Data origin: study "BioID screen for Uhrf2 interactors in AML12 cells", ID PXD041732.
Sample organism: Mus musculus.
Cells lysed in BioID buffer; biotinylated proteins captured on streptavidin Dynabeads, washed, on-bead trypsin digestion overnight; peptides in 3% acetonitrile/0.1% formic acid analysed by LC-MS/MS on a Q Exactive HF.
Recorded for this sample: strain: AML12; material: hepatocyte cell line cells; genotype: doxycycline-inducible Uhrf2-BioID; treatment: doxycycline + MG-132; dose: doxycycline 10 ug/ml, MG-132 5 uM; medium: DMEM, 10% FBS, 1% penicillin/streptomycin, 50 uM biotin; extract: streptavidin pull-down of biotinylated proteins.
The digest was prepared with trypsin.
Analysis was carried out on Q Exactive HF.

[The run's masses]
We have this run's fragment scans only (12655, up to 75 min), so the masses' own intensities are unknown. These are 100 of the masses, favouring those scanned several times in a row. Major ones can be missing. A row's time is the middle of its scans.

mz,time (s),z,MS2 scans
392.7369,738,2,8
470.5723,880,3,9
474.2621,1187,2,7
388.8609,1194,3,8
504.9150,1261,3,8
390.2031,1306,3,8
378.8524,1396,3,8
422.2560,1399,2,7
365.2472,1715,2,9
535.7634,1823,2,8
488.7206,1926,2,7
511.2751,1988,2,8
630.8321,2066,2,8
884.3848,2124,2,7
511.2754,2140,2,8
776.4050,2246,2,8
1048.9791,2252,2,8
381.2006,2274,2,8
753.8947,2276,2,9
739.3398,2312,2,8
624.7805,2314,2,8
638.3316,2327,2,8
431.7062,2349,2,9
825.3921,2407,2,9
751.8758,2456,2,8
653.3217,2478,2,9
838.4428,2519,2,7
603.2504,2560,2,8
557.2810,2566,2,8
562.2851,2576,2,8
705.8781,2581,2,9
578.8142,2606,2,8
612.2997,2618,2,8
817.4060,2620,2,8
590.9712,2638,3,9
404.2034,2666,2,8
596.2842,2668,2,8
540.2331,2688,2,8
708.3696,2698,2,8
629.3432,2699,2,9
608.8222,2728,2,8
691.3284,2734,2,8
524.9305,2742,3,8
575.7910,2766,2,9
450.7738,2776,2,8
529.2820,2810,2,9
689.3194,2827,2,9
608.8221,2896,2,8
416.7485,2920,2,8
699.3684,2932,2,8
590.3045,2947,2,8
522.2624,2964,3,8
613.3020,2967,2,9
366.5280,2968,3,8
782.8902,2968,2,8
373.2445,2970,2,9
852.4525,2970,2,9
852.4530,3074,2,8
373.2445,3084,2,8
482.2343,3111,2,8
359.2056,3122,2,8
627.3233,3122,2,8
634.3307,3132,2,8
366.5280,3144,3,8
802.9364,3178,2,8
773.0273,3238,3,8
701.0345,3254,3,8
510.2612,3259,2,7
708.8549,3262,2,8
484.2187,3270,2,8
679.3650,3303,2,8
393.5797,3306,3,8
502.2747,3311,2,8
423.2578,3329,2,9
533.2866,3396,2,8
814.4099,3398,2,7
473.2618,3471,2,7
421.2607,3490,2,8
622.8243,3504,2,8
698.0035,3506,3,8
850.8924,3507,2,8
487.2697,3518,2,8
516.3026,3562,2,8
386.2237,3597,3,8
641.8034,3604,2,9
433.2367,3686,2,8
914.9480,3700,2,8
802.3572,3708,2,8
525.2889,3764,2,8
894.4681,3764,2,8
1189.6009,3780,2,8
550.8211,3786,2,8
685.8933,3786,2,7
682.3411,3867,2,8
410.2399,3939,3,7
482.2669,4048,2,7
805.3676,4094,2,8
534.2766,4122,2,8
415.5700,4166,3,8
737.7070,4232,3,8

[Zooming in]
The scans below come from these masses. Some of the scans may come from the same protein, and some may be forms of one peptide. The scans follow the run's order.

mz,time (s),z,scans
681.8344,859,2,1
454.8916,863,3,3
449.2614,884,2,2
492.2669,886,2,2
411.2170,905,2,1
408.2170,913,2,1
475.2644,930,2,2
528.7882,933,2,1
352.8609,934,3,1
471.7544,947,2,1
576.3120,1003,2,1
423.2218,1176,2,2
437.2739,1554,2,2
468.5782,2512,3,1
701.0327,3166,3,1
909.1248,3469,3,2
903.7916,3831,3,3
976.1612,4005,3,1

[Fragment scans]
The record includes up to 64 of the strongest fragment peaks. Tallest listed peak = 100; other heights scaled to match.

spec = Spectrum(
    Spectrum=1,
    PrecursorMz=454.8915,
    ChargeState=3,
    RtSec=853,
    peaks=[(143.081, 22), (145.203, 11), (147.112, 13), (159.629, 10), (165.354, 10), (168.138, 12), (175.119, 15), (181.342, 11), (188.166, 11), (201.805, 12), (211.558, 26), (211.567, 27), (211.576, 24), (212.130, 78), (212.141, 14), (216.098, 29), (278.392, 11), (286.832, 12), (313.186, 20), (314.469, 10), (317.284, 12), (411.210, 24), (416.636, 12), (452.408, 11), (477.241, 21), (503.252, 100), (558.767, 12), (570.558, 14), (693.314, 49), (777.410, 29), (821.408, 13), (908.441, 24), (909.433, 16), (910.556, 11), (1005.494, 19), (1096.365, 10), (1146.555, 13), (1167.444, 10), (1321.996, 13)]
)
Call: AASQPSKSEQSSR
Assignment confidence: 0.99
Fragment matches: y1 (175.119) | y4 (477.241) | y6 (693.314) | y7 (821.408) | y7++ (411.210) | y8 (908.441) | y9 (1005.494) | y9++ (503.252) | b2 (143.081) | y10-NH3++ (558.767) | internal-PSK (313.186)

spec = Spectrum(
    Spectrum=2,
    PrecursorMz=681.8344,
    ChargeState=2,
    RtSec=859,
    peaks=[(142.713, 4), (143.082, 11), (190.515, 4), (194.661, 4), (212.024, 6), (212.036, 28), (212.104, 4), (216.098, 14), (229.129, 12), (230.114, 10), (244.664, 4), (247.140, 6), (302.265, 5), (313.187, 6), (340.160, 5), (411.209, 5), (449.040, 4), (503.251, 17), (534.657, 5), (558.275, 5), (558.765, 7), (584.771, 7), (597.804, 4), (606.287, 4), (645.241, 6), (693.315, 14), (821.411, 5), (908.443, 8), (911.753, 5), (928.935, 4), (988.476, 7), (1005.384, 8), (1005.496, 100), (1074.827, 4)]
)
Same neutral mass as scan 1, in a different charge state and at about the same time. Recurring here: that scan's b2, y6, y7, y7++, y8, y9 and y9++.
Call: AASQPSKSEQSSR
Assignment confidence: 0.99
Fragment matches: y5 (606.287) | y6 (693.315) | y7 (821.411) | y7++ (411.209) | y8 (908.443) | y9 (1005.496) | y9++ (503.251) | b2 (143.082) | b3 (230.114) | y9-NH3 (988.476) | y10-H2O++ (558.275) | y10-NH3++ (558.765) | b3-H2O (212.104) | b4-H2O (340.160) | internal-SQ (216.098) | internal-PSK (313.187)

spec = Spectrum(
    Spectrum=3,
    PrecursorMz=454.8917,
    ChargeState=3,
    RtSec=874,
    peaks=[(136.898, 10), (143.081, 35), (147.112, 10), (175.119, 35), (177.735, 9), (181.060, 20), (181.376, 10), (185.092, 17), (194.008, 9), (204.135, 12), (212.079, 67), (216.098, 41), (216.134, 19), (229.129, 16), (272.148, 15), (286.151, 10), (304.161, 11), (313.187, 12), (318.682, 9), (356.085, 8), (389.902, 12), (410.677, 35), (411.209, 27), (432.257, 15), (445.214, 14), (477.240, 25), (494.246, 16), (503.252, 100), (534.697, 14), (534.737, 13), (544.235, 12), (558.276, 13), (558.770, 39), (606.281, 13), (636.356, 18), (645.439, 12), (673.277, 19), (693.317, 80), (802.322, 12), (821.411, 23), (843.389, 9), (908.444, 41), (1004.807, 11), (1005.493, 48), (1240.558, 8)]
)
The same precursor as scan 1 and at about the same time. Recurring here: that scan's y1, y4, y6, y7, y7++, y8, y9 and y9++.
Call: AASQPSKSEQSSR
Assignment confidence: 0.99
Fragment matches: y1 (175.119) | y4 (477.240) | y5 (606.281) | y6 (693.317) | y7 (821.411) | y7++ (411.209) | y8 (908.444) | y9 (1005.493) | y9++ (503.252) | b2 (143.081) | y9-H2O++ (494.246) | y10-H2O++ (558.276) | y10-NH3++ (558.770) | internal-PS (185.092) | internal-SQ (216.098) | internal-SK (216.134) | internal-PSK (313.187)
Another precursor seems to contribute: EREEEEQKER, charge 3, m/z 454.55; its peaks: b2 (286.151) | y2 (304.161) | y3 (432.257) | b4 (544.235) | b5 (673.277) | b6 (802.322)

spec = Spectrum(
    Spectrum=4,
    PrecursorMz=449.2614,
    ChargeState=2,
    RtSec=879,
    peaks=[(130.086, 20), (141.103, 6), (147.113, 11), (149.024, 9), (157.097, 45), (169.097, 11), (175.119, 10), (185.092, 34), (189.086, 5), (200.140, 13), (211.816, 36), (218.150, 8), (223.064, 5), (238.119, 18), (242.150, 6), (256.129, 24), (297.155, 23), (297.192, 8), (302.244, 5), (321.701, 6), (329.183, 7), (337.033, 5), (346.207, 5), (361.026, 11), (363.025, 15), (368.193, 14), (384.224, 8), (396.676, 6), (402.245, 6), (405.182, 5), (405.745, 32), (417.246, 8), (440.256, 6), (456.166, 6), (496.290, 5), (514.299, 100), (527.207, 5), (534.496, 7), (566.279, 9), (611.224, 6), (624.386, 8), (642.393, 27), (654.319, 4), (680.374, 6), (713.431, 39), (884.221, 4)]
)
Call: SPAKPAQAK
Assignment confidence: 0.99
Fragment matches: y1 (147.113) | y2 (218.150) | y3 (346.207) | y4 (417.246) | y5 (514.299) | y6 (642.393) | y6++ (321.701) | y7 (713.431) | y8++ (405.745) | b2 (185.092) | b3 (256.129) | b4 (384.224) | b7 (680.374) | y1-NH3 (130.086) | y2-H2O (200.140) | y3-NH3 (329.183) | b3-H2O (238.119) | a2 (157.097) | precursor-H2O++ (440.256) | internal-PA-CO (141.103) | internal-PA (169.097) | internal-PAQ (297.155) | internal-PAK (297.192) | internal-PAQA (368.193)

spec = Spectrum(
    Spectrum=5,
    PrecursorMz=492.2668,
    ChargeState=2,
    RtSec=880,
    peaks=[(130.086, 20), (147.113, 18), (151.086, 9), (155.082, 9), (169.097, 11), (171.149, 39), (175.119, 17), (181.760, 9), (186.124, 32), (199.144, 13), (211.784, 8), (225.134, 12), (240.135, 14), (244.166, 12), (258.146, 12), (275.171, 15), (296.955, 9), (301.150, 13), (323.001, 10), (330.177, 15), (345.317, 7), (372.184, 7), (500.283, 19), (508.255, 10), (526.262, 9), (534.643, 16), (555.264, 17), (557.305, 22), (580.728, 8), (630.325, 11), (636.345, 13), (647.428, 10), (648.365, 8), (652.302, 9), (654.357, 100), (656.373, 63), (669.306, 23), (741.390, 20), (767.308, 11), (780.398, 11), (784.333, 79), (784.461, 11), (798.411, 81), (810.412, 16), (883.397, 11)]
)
Call: GKGSPGPQGAK
Assignment confidence: 0.99
Fragment matches: y1 (147.113) | y3 (275.171) | y5 (500.283) | y6 (557.305) | y7 (654.357) | y8 (741.390) | y9 (798.411) | b2 (186.124) | b4 (330.177) | y1-NH3 (130.086) | y3-NH3 (258.146) | y9-H2O (780.398) | b2-NH3 (169.097) | b3-H2O (225.134) | internal-PG (155.082) | internal-PGPQGA (508.255)

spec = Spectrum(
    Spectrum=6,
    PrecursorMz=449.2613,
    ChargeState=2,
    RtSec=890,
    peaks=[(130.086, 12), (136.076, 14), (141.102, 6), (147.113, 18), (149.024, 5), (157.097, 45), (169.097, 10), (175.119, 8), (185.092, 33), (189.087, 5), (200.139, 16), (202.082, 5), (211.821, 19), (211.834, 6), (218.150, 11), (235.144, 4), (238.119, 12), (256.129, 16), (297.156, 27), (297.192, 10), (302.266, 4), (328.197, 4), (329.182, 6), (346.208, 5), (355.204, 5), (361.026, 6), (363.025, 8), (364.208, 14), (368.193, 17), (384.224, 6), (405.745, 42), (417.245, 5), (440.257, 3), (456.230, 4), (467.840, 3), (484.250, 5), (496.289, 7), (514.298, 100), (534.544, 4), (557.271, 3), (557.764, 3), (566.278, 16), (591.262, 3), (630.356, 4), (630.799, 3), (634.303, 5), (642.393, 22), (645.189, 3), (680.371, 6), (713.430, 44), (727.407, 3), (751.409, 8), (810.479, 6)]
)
The same precursor as scan 4 and at about the same time. Recurring here: scan 4's y1, y2, y3, y4, y5, y6, y7 and y8++.
Call: SPAKPAQAK
Assignment confidence: 0.99
Fragment matches: y1 (147.113) | y2 (218.150) | y3 (346.208) | y4 (417.245) | y5 (514.298) | y6 (642.393) | y7 (713.430) | y8 (810.479) | y8++ (405.745) | b2 (185.092) | b3 (256.129) | b4 (384.224) | b7 (680.371) | b8 (751.409) | y1-NH3 (130.086) | y2-H2O (200.139) | y3-H2O (328.197) | y3-NH3 (329.182) | b3-H2O (238.119) | a2 (157.097) | precursor-H2O++ (440.257) | internal-PA-CO (141.102) | internal-PA (169.097) | internal-PAQ (297.156) | internal-PAK (297.192) | internal-PAQA (368.193)

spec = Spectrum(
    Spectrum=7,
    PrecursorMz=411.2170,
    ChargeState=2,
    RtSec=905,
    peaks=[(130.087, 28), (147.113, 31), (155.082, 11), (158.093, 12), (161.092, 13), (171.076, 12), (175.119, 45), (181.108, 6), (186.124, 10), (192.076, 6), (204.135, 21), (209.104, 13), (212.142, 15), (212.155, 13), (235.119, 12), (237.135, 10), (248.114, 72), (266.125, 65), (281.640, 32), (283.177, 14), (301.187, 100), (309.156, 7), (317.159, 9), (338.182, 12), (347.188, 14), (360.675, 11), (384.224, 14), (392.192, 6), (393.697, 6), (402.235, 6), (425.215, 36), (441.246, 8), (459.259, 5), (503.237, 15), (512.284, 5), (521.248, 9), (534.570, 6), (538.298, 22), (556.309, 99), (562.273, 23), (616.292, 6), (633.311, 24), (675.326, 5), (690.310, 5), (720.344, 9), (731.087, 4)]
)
Call: GAHPGTPGK
Assignment confidence: 0.99
Fragment matches: y1 (147.113) | y2 (204.135) | y3 (301.187) | y4 (402.235) | y5 (459.259) | y6 (556.309) | y7++ (347.188) | b3 (266.125) | b6 (521.248) | b8 (675.326) | y1-NH3 (130.087) | y2-H2O (186.124) | y3-H2O (283.177) | y4-H2O (384.224) | y5-H2O (441.246) | y6-H2O (538.298) | y7-H2O++ (338.182) | b3-H2O (248.114) | b6-H2O (503.237) | internal-PG (155.082) | internal-AH-CO (181.108) | internal-AH (209.104) | internal-HP (235.119)

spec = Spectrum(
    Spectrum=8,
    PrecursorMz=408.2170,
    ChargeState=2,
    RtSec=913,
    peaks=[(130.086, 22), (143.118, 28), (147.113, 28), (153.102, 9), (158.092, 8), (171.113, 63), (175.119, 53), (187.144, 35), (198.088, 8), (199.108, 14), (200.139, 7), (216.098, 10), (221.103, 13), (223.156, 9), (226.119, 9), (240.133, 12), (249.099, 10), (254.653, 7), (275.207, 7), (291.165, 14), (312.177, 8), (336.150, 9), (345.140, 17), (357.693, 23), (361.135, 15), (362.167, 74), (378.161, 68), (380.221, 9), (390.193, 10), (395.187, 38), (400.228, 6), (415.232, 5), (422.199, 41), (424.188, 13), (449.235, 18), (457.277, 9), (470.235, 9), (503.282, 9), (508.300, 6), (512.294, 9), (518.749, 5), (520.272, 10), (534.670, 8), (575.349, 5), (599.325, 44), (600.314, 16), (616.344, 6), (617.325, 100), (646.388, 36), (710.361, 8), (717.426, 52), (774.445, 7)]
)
Call: TPPASASGK
Assignment confidence: 0.99
Fragment matches: y1 (147.113) | y3 (291.165) | y5 (449.235) | y6 (520.272) | y7 (617.325) | y8++ (357.693) | b2 (199.108) | y1-NH3 (130.086) | a2 (171.113) | internal-ASG-H2O (198.088) | internal-ASG (216.098)

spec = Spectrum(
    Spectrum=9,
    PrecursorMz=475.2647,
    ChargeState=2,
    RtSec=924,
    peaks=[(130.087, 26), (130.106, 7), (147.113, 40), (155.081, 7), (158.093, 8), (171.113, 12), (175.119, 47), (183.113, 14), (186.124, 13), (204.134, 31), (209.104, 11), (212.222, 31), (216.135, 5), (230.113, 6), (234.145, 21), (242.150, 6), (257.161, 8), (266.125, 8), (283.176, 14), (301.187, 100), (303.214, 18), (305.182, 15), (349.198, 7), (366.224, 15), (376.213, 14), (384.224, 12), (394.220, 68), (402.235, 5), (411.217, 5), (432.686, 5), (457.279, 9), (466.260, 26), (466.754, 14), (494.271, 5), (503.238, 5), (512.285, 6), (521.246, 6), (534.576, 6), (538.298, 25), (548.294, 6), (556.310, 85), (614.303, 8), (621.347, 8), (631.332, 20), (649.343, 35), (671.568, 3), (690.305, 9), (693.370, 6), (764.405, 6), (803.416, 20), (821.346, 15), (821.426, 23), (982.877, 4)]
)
Against scan 7, this peptide measures about 128.10 Da heavier. Recurring here: scan 7's y1, y2, y3, y4 and y6. Moved by the same mass: scan 7's b3 to 394.220 (b4 here), b6 to 649.343 (b7 here), b8 to 803.416 (b9 here).
Call: KGAHPGTPGK
Assignment confidence: 0.99
Fragment matches: y1 (147.113) | y2 (204.134) | y3 (301.187) | y4 (402.235) | y6 (556.310) | y7 (693.370) | y8 (764.405) | y9 (821.426) | y9++ (411.217) | b2 (186.124) | b3 (257.161) | b4 (394.220) | b6 (548.294) | b7 (649.343) | b9 (803.416) | y1-NH3 (130.087) | y3-H2O (283.176) | y4-H2O (384.224) | y6-H2O (538.298) | b4-H2O (376.213) | b7-H2O (631.332) | a4 (366.224) | a7 (621.347) | precursor-H2O++ (466.260) | precursor-NH3++ (466.754) | internal-PG (155.081) | internal-AH (209.104) | internal-GAH (266.125)

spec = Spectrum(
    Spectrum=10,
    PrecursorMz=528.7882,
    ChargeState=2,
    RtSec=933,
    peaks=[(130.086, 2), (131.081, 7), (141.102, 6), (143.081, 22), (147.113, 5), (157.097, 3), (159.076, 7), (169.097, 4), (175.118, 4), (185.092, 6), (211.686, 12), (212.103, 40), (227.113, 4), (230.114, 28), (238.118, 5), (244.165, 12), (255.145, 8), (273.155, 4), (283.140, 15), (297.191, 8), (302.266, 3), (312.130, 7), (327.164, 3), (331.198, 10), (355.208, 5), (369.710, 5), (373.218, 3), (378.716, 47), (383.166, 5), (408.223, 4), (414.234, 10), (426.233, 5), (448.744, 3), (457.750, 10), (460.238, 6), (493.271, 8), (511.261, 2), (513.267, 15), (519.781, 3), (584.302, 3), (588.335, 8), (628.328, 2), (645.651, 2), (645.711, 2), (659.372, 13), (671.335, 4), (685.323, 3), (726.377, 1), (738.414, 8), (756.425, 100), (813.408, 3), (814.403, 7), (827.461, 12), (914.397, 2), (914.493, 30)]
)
Call: AASAPAKESPK
Assignment confidence: 0.99
Fragment matches: y1 (147.113) | y2 (244.165) | y3 (331.198) | y4 (460.238) | y5 (588.335) | y6 (659.372) | y7 (756.425) | y7++ (378.716) | y8 (827.461) | y8++ (414.234) | y9 (914.493) | y9++ (457.750) | y10++ (493.271) | b2 (143.081) | b3 (230.114) | b8 (726.377) | b9 (813.408) | y1-NH3 (130.086) | y7-H2O (738.414) | y7-H2O++ (369.710) | y9-H2O++ (448.744) | b3-H2O (212.103) | b4-H2O (283.140) | precursor-H2O++ (519.781) | internal-AS-CO (131.081) | internal-AP-CO (141.102) | internal-SP-CO (157.097) | internal-AS (159.076) | internal-AP (169.097) | internal-SP (185.092) | internal-PAK (297.191) | internal-ASAP (327.164) | internal-PAKE (426.233) | internal-PAKES (513.267)

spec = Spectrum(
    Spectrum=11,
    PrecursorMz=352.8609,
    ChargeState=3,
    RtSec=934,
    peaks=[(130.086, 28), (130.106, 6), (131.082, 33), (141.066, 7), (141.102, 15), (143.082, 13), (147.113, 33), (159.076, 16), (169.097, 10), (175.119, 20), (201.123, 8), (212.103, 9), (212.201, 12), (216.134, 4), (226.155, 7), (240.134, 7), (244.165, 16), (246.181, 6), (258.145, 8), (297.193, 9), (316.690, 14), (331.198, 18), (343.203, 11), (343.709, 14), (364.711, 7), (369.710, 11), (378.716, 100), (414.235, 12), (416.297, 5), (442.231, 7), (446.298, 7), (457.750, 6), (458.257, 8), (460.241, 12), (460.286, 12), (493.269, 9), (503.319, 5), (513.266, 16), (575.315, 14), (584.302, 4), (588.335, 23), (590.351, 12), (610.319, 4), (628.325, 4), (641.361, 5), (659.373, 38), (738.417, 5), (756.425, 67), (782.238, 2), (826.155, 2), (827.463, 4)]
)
Same neutral mass as scan 10, at another charge and at about the same time. Recurring here: that scan's y5, y6, y7, y7++, y8, y8++, y9++ and y10++.
Call: AASAPAKESPK
Assignment confidence: 0.99
Fragment matches: y1 (147.113) | y2 (244.165) | y3 (331.198) | y4 (460.241) | y5 (588.335) | y6 (659.373) | y7 (756.425) | y7++ (378.716) | y8 (827.463) | y8++ (414.235) | y9++ (457.750) | y10++ (493.269) | b2 (143.082) | y1-NH3 (130.086) | y2-H2O (226.155) | y4-H2O (442.231) | y6-H2O (641.361) | y7-H2O (738.417) | y7-H2O++ (369.710) | b3-H2O (212.103) | internal-AS-CO (131.082) | internal-AS-H2O (141.066) | internal-AP-CO (141.102) | internal-AS (159.076) | internal-AP (169.097) | internal-APA (240.134) | internal-KE (258.145) | internal-PAK (297.193) | internal-PAKES (513.266) | internal-PAKESP (610.319)

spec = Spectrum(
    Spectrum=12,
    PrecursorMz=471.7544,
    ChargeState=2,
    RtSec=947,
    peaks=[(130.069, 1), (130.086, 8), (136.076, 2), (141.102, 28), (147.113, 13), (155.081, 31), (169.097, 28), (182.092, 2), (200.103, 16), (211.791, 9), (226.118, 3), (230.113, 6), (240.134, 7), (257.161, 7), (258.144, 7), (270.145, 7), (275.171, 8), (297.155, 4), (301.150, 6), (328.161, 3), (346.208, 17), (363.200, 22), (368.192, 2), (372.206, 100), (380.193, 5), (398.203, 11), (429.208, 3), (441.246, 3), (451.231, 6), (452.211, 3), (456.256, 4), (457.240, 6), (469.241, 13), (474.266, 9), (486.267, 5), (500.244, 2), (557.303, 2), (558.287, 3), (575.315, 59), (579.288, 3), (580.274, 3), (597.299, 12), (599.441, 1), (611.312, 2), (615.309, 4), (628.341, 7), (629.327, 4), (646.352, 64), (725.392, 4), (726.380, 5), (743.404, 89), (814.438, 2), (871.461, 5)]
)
Call: AGAPATQAQK
Assignment confidence: 0.99
Fragment matches: y1 (147.113) | y2 (275.171) | y3 (346.208) | y4 (474.266) | y5 (575.315) | y6 (646.352) | y7 (743.404) | y7++ (372.206) | y8 (814.438) | y9 (871.461) | b3 (200.103) | b4 (297.155) | b5 (368.192) | b6 (469.241) | b7 (597.299) | y1-NH3 (130.086) | y2-H2O (257.161) | y2-NH3 (258.144) | y4-H2O (456.256) | y4-NH3 (457.240) | y5-H2O (557.303) | y5-NH3 (558.287) | y6-H2O (628.341) | y6-NH3 (629.327) | y7-H2O (725.392) | y7-NH3 (726.380) | y7-H2O++ (363.200) | b3-H2O (182.092) | b6-H2O (451.231) | b7-H2O (579.288) | b7-NH3 (580.274) | a6 (441.246) | internal-AP-CO (141.102) | internal-AP (169.097) | internal-GAP (226.118) | internal-TQ (230.113) | internal-APA (240.134) | internal-PAT (270.145) | internal-ATQ (301.150) | internal-QAQ (328.161) | internal-PATQ (398.203) | internal-TQAQ (429.208)

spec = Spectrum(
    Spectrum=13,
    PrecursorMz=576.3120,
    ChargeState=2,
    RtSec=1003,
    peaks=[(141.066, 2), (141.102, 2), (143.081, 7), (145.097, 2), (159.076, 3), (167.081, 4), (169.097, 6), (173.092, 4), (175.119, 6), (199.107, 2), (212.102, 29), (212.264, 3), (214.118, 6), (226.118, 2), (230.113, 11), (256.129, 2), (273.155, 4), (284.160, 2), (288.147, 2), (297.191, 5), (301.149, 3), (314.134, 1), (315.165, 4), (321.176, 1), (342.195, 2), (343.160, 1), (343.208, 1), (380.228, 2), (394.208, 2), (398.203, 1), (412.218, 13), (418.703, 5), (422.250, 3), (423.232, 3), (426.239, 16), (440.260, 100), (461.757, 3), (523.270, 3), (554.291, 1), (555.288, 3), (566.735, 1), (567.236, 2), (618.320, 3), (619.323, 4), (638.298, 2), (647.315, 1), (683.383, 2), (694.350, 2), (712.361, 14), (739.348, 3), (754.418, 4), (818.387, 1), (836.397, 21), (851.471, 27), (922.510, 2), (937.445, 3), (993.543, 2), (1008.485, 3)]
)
Call: ASAAPAKDPPAR
Assignment confidence: 0.99
Fragment matches: y1 (175.119) | y3 (343.208) | y4 (440.260) | y5 (555.288) | y6 (683.383) | y6++ (342.195) | y7 (754.418) | y8 (851.471) | y8++ (426.239) | y9 (922.510) | y9++ (461.757) | y10 (993.543) | b2 (159.076) | b3 (230.113) | b4 (301.149) | b5 (398.203) | b8 (712.361) | y4-H2O (422.250) | y4-NH3 (423.232) | b2-H2O (141.066) | b3-H2O (212.102) | b8-H2O (694.350) | a4 (273.155) | internal-AP-CO (141.102) | internal-AP (169.097) | internal-PAK (297.191)
Another precursor seems to contribute: AAATPTDTTSSK, charge 2, m/z 575.78; its peaks: b2 (143.081) | b3 (214.118) | b4 (315.165) | y3 (321.176) | b5 (412.218) | y5 (523.270) | y6 (638.298) | y7 (739.348) | y8 (836.397) | y9 (937.445) | y10 (1008.485)

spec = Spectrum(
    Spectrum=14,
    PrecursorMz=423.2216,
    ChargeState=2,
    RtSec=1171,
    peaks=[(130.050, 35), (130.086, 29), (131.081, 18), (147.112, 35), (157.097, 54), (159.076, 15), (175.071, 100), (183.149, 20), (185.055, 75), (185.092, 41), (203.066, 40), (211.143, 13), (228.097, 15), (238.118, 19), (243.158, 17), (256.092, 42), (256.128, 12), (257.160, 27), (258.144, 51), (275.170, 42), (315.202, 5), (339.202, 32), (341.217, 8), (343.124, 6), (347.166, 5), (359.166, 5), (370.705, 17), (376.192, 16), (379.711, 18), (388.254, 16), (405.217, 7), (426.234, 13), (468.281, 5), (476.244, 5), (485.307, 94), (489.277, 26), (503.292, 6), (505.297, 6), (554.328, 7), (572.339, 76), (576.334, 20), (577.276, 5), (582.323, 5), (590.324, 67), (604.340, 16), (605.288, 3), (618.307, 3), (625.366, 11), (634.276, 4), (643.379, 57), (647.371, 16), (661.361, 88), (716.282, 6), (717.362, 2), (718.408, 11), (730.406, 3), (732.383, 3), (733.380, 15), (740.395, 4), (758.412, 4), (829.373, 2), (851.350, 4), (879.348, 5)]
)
Call: DSASPIQK
Assignment confidence: 0.99
Fragment matches: y1 (147.112) | y2 (275.170) | y3 (388.254) | y4 (485.307) | y4++ (243.158) | y5 (572.339) | y6 (643.379) | y7 (730.406) | b2 (203.066) | y1-NH3 (130.086) | y2-H2O (257.160) | y2-NH3 (258.144) | y4-NH3 (468.281) | y5-H2O (554.328) | y6-H2O (625.366) | b2-H2O (185.055) | b3-H2O (256.092) | b4-H2O (343.124) | a2 (175.071) | internal-SA-CO (131.081) | internal-SP-CO (157.097) | internal-SA (159.076) | internal-PI-CO (183.149) | internal-SP (185.092) | internal-PI (211.143) | internal-ASP-H2O (238.118) | internal-ASP (256.128) | internal-PIQ (339.202) | internal-SPIQ (426.234)

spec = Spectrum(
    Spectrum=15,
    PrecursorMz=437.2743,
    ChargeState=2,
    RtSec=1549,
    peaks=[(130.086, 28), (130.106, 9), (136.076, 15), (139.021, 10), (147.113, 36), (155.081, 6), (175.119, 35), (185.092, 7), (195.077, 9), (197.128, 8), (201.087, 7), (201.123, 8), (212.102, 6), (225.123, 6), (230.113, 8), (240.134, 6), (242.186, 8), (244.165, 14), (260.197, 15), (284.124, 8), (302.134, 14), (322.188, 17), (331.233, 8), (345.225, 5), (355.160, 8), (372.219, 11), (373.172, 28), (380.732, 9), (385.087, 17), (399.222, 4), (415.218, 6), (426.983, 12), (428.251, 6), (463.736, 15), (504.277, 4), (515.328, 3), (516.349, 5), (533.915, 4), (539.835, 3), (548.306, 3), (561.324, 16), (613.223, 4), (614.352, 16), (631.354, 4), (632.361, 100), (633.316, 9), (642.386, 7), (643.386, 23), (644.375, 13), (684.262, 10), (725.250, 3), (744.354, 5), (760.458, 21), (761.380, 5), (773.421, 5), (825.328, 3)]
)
Call: LKATEAIK
Assignment confidence: 0.99
Fragment matches: y1 (147.113) | y2 (260.197) | y3 (331.233) | y5 (561.324) | y6 (632.361) | y7 (760.458) | y7++ (380.732) | b2 (242.186) | b6 (614.352) | y1-NH3 (130.086) | y7-NH3++ (372.219) | internal-ATE-H2O (284.124) | internal-ATE (302.134) | internal-ATEA (373.172) | internal-TEAI (415.218)

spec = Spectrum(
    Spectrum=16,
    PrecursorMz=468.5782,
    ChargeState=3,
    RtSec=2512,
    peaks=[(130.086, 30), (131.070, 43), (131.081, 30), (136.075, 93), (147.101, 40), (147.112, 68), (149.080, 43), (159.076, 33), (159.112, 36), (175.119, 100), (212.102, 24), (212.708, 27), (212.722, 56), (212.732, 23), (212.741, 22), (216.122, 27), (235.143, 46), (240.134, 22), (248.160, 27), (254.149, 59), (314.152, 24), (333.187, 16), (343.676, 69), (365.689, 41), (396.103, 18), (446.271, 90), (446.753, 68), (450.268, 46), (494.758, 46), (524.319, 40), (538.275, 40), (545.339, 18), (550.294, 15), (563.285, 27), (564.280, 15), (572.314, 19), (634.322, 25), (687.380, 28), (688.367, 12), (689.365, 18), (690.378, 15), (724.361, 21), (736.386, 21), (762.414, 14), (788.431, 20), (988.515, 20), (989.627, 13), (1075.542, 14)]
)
Call: ASAVSPEKAPMTSK
Assignment confidence: 0.99
Fragment matches: y1 (147.112) | y5 (563.285) | y6 (634.322) | y7 (762.414) | y9 (988.515) | y9++ (494.758) | y10 (1075.542) | y10++ (538.275) | b2 (159.076) | y1-NH3 (130.086) | b3-H2O (212.102) | a2 (131.081)

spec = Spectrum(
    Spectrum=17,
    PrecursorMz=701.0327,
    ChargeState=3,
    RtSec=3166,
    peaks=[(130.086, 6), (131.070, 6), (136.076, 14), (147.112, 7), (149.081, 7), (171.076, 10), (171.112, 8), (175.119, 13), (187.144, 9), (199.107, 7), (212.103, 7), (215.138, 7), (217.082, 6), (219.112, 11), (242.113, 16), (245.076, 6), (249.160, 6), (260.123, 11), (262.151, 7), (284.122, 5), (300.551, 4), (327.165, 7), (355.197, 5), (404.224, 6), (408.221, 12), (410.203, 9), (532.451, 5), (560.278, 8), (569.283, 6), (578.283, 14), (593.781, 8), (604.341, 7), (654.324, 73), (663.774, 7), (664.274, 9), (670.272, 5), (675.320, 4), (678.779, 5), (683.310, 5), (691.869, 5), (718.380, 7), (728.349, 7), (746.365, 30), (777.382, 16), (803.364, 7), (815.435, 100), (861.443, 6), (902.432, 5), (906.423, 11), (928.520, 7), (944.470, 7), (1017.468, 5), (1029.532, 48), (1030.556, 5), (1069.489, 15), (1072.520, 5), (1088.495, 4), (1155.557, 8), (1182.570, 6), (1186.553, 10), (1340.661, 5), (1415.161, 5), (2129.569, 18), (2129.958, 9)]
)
Call: KSTSSSPAPTQTLPNSITQR
Assignment confidence: 0.99
Fragment matches: y1 (175.119) | y3 (404.224) | y5 (604.341) | y6 (718.380) | y7 (815.435) | y7++ (408.221) | y8 (928.520) | b6 (578.283) | b7 (675.320) | b8 (746.365) | b10 (944.470) | b11 (1072.520) | b2-NH3 (199.107) | b8-H2O (728.349) | b12-H2O (1155.557) | internal-PTQ (327.165)

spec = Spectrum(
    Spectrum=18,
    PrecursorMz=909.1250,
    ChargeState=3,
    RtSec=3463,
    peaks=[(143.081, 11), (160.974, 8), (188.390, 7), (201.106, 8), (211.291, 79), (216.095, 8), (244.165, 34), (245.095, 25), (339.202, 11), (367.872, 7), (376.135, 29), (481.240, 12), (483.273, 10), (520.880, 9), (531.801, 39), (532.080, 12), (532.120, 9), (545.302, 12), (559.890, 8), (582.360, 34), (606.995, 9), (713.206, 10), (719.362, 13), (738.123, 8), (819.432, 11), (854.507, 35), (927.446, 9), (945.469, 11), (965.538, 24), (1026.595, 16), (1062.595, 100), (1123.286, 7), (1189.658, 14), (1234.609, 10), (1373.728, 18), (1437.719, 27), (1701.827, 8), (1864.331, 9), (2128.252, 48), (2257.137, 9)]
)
Call: AAASAQTSSAVETLPM(ox)MPPQSAPIQPK
Assignment confidence: 0.50
Alternatives: AAASAQTSSAVETLPMM(ox)PPQSAPIQPK (confidence 0.35)
Fragment matches (top candidate): y2 (244.165) | y5 (582.360) | y9 (965.538) | y9++ (483.273) | y10 (1062.595) | y10++ (531.801) | y13 (1437.719) | y13++ (719.362) | b2 (143.081) | b11 (945.469) | y13-CH4SO (1373.728) | b11-H2O (927.446) | internal-QS (216.095) | internal-PM(ox) (245.095) | internal-PIQ (339.202) | internal-PM(ox)M (376.135) | internal-PPQSA (481.240)

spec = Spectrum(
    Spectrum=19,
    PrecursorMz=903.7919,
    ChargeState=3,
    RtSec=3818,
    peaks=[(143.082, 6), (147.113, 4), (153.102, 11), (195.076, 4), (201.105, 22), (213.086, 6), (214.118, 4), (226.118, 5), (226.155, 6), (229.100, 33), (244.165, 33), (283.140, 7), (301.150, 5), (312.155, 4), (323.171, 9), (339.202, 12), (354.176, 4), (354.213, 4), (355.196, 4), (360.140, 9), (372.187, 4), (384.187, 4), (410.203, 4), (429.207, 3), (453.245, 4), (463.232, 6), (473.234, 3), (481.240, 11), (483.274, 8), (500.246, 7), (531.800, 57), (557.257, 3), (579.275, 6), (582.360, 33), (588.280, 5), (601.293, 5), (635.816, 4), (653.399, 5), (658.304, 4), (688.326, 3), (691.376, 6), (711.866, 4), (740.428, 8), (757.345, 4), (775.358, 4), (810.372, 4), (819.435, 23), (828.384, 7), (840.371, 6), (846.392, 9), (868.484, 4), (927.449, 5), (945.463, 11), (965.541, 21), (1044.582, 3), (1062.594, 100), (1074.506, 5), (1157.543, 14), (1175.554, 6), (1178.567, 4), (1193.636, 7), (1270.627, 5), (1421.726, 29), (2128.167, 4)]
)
Call: AAASAQTSSAVETLPMMPPQSAPIQPK
Assignment confidence: 0.99
Fragment matches: y1 (147.113) | y2 (244.165) | y5 (582.360) | y6 (653.399) | y7 (740.428) | y8 (868.484) | y9 (965.541) | y9++ (483.274) | y10 (1062.594) | y10++ (531.800) | y11 (1193.636) | y13 (1421.726) | b2 (143.082) | b3 (214.118) | b4 (301.150) | b5 (372.187) | b6 (500.246) | b7 (601.293) | b8 (688.326) | b9 (775.358) | b10 (846.392) | b11 (945.463) | b12 (1074.506) | b13 (1175.554) | y2-H2O (226.155) | y3-H2O (354.213) | y3-NH3 (355.196) | y10-H2O (1044.582) | b4-H2O (283.140) | b5-H2O (354.176) | b9-H2O (757.345) | b10-H2O (828.384) | b11-H2O (927.449) | b13-H2O (1157.543) | b14-H2O (1270.627) | internal-PM-CO (201.105) | internal-PQ (226.118) | internal-PM (229.100) | internal-PPQ (323.171) | internal-PIQ (339.202) | internal-PMM (360.140) | internal-PQSA (384.187) | internal-PPQS (410.203) | internal-PPQSA (481.240)

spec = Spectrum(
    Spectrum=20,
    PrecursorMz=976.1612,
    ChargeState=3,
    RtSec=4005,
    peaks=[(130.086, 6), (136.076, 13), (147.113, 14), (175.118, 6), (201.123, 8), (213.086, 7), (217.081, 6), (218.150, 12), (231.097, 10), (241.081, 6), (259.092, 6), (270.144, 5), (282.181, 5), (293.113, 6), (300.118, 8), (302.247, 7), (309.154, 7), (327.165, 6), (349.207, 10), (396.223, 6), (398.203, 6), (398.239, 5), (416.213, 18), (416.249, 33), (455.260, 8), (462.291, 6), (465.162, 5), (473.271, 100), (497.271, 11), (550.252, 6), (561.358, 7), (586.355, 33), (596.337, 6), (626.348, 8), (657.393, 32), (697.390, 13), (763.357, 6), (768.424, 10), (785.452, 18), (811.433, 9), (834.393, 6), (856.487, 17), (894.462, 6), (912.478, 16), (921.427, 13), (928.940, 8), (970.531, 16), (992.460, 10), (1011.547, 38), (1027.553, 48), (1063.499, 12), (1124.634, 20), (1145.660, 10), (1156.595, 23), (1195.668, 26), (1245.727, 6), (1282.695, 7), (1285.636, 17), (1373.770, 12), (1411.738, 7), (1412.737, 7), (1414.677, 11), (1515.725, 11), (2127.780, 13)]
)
Call: KSAEPLANTVLASETEEEGNAQALGPTAK
Assignment confidence: 0.99
Fragment matches: y1 (147.113) | y2 (218.150) | y4 (416.249) | y5 (473.271) | y6 (586.355) | y7 (657.393) | y8 (785.452) | y9 (856.487) | y10 (970.531) | y11 (1027.553) | y12 (1156.595) | y13 (1285.636) | y14 (1414.677) | y15 (1515.725) | b4 (416.213) | b6 (626.348) | b7 (697.390) | b8 (811.433) | b9 (912.478) | b10 (1011.547) | b11 (1124.634) | b12 (1195.668) | b13 (1282.695) | b14 (1411.738) | y1-NH3 (130.086) | y2-NH3 (201.123) | y4-H2O (398.239) | y5-H2O (455.260) | y8-NH3 (768.424) | b3-NH3 (270.144) | b4-H2O (398.203) | b9-H2O (894.462) | b10-H2O++ (497.271) | internal-ET-H2O (213.086) | internal-SE (217.081) | internal-ET (231.097) | internal-EE-H2O (241.081) | internal-EE (259.092) | internal-PLA (282.181) | internal-GPTA (327.165) | internal-PLAN (396.223) | internal-PLANTV (596.337) | b14 13C (1412.737)

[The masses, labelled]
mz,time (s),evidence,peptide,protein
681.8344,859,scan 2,AASQPSKSEQSSR,Tcof1
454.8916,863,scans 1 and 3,AASQPSKSEQSSR,Tcof1
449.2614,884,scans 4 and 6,SPAKPAQAK,Tcof1
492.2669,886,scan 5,GKGSPGPQGAK,Tcof1
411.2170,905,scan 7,GAHPGTPGK,Tcof1
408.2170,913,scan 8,TPPASASGK,Tcof1
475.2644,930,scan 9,KGAHPGTPGK,Tcof1
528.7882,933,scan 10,AASAPAKESPK,Tcof1
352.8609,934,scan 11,AASAPAKESPK,Tcof1
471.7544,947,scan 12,AGAPATQAQK,Tcof1
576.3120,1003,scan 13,ASAAPAKDPPAR,Tcof1
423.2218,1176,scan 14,DSASPIQK,Tcof1
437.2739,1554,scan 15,LKATEAIK,Tcof1
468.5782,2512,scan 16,ASAVSPEKAPMTSK,Tcof1
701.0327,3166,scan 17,KSTSSSPAPTQTLPNSITQR,Tcof1
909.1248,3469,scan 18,AAASAQTSSAVETLPM(ox)MPPQSAPIQPK (site uncertain),Tcof1
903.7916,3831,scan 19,AAASAQTSSAVETLPMMPPQSAPIQPK,Tcof1
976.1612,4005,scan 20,KSAEPLANTVLASETEEEGNAQALGPTAK,Tcof1

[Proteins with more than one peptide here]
- Scans 1, 2, 3, 4, 5, 6, 7, 8, 9, 10, 11, 12, 13, 14, 15, 16, 17, 18, 19 and 20: 15 peptides of Treacle protein (Tcof1, O08784). These scans cover residues 157-185, 214-234, 699-707, 738-747, 786-806, 916-928, 937-963, 1123-1142, 1172-1179, 1212-1225, 1239-1249 and 1300-1307 of its 1320 residues.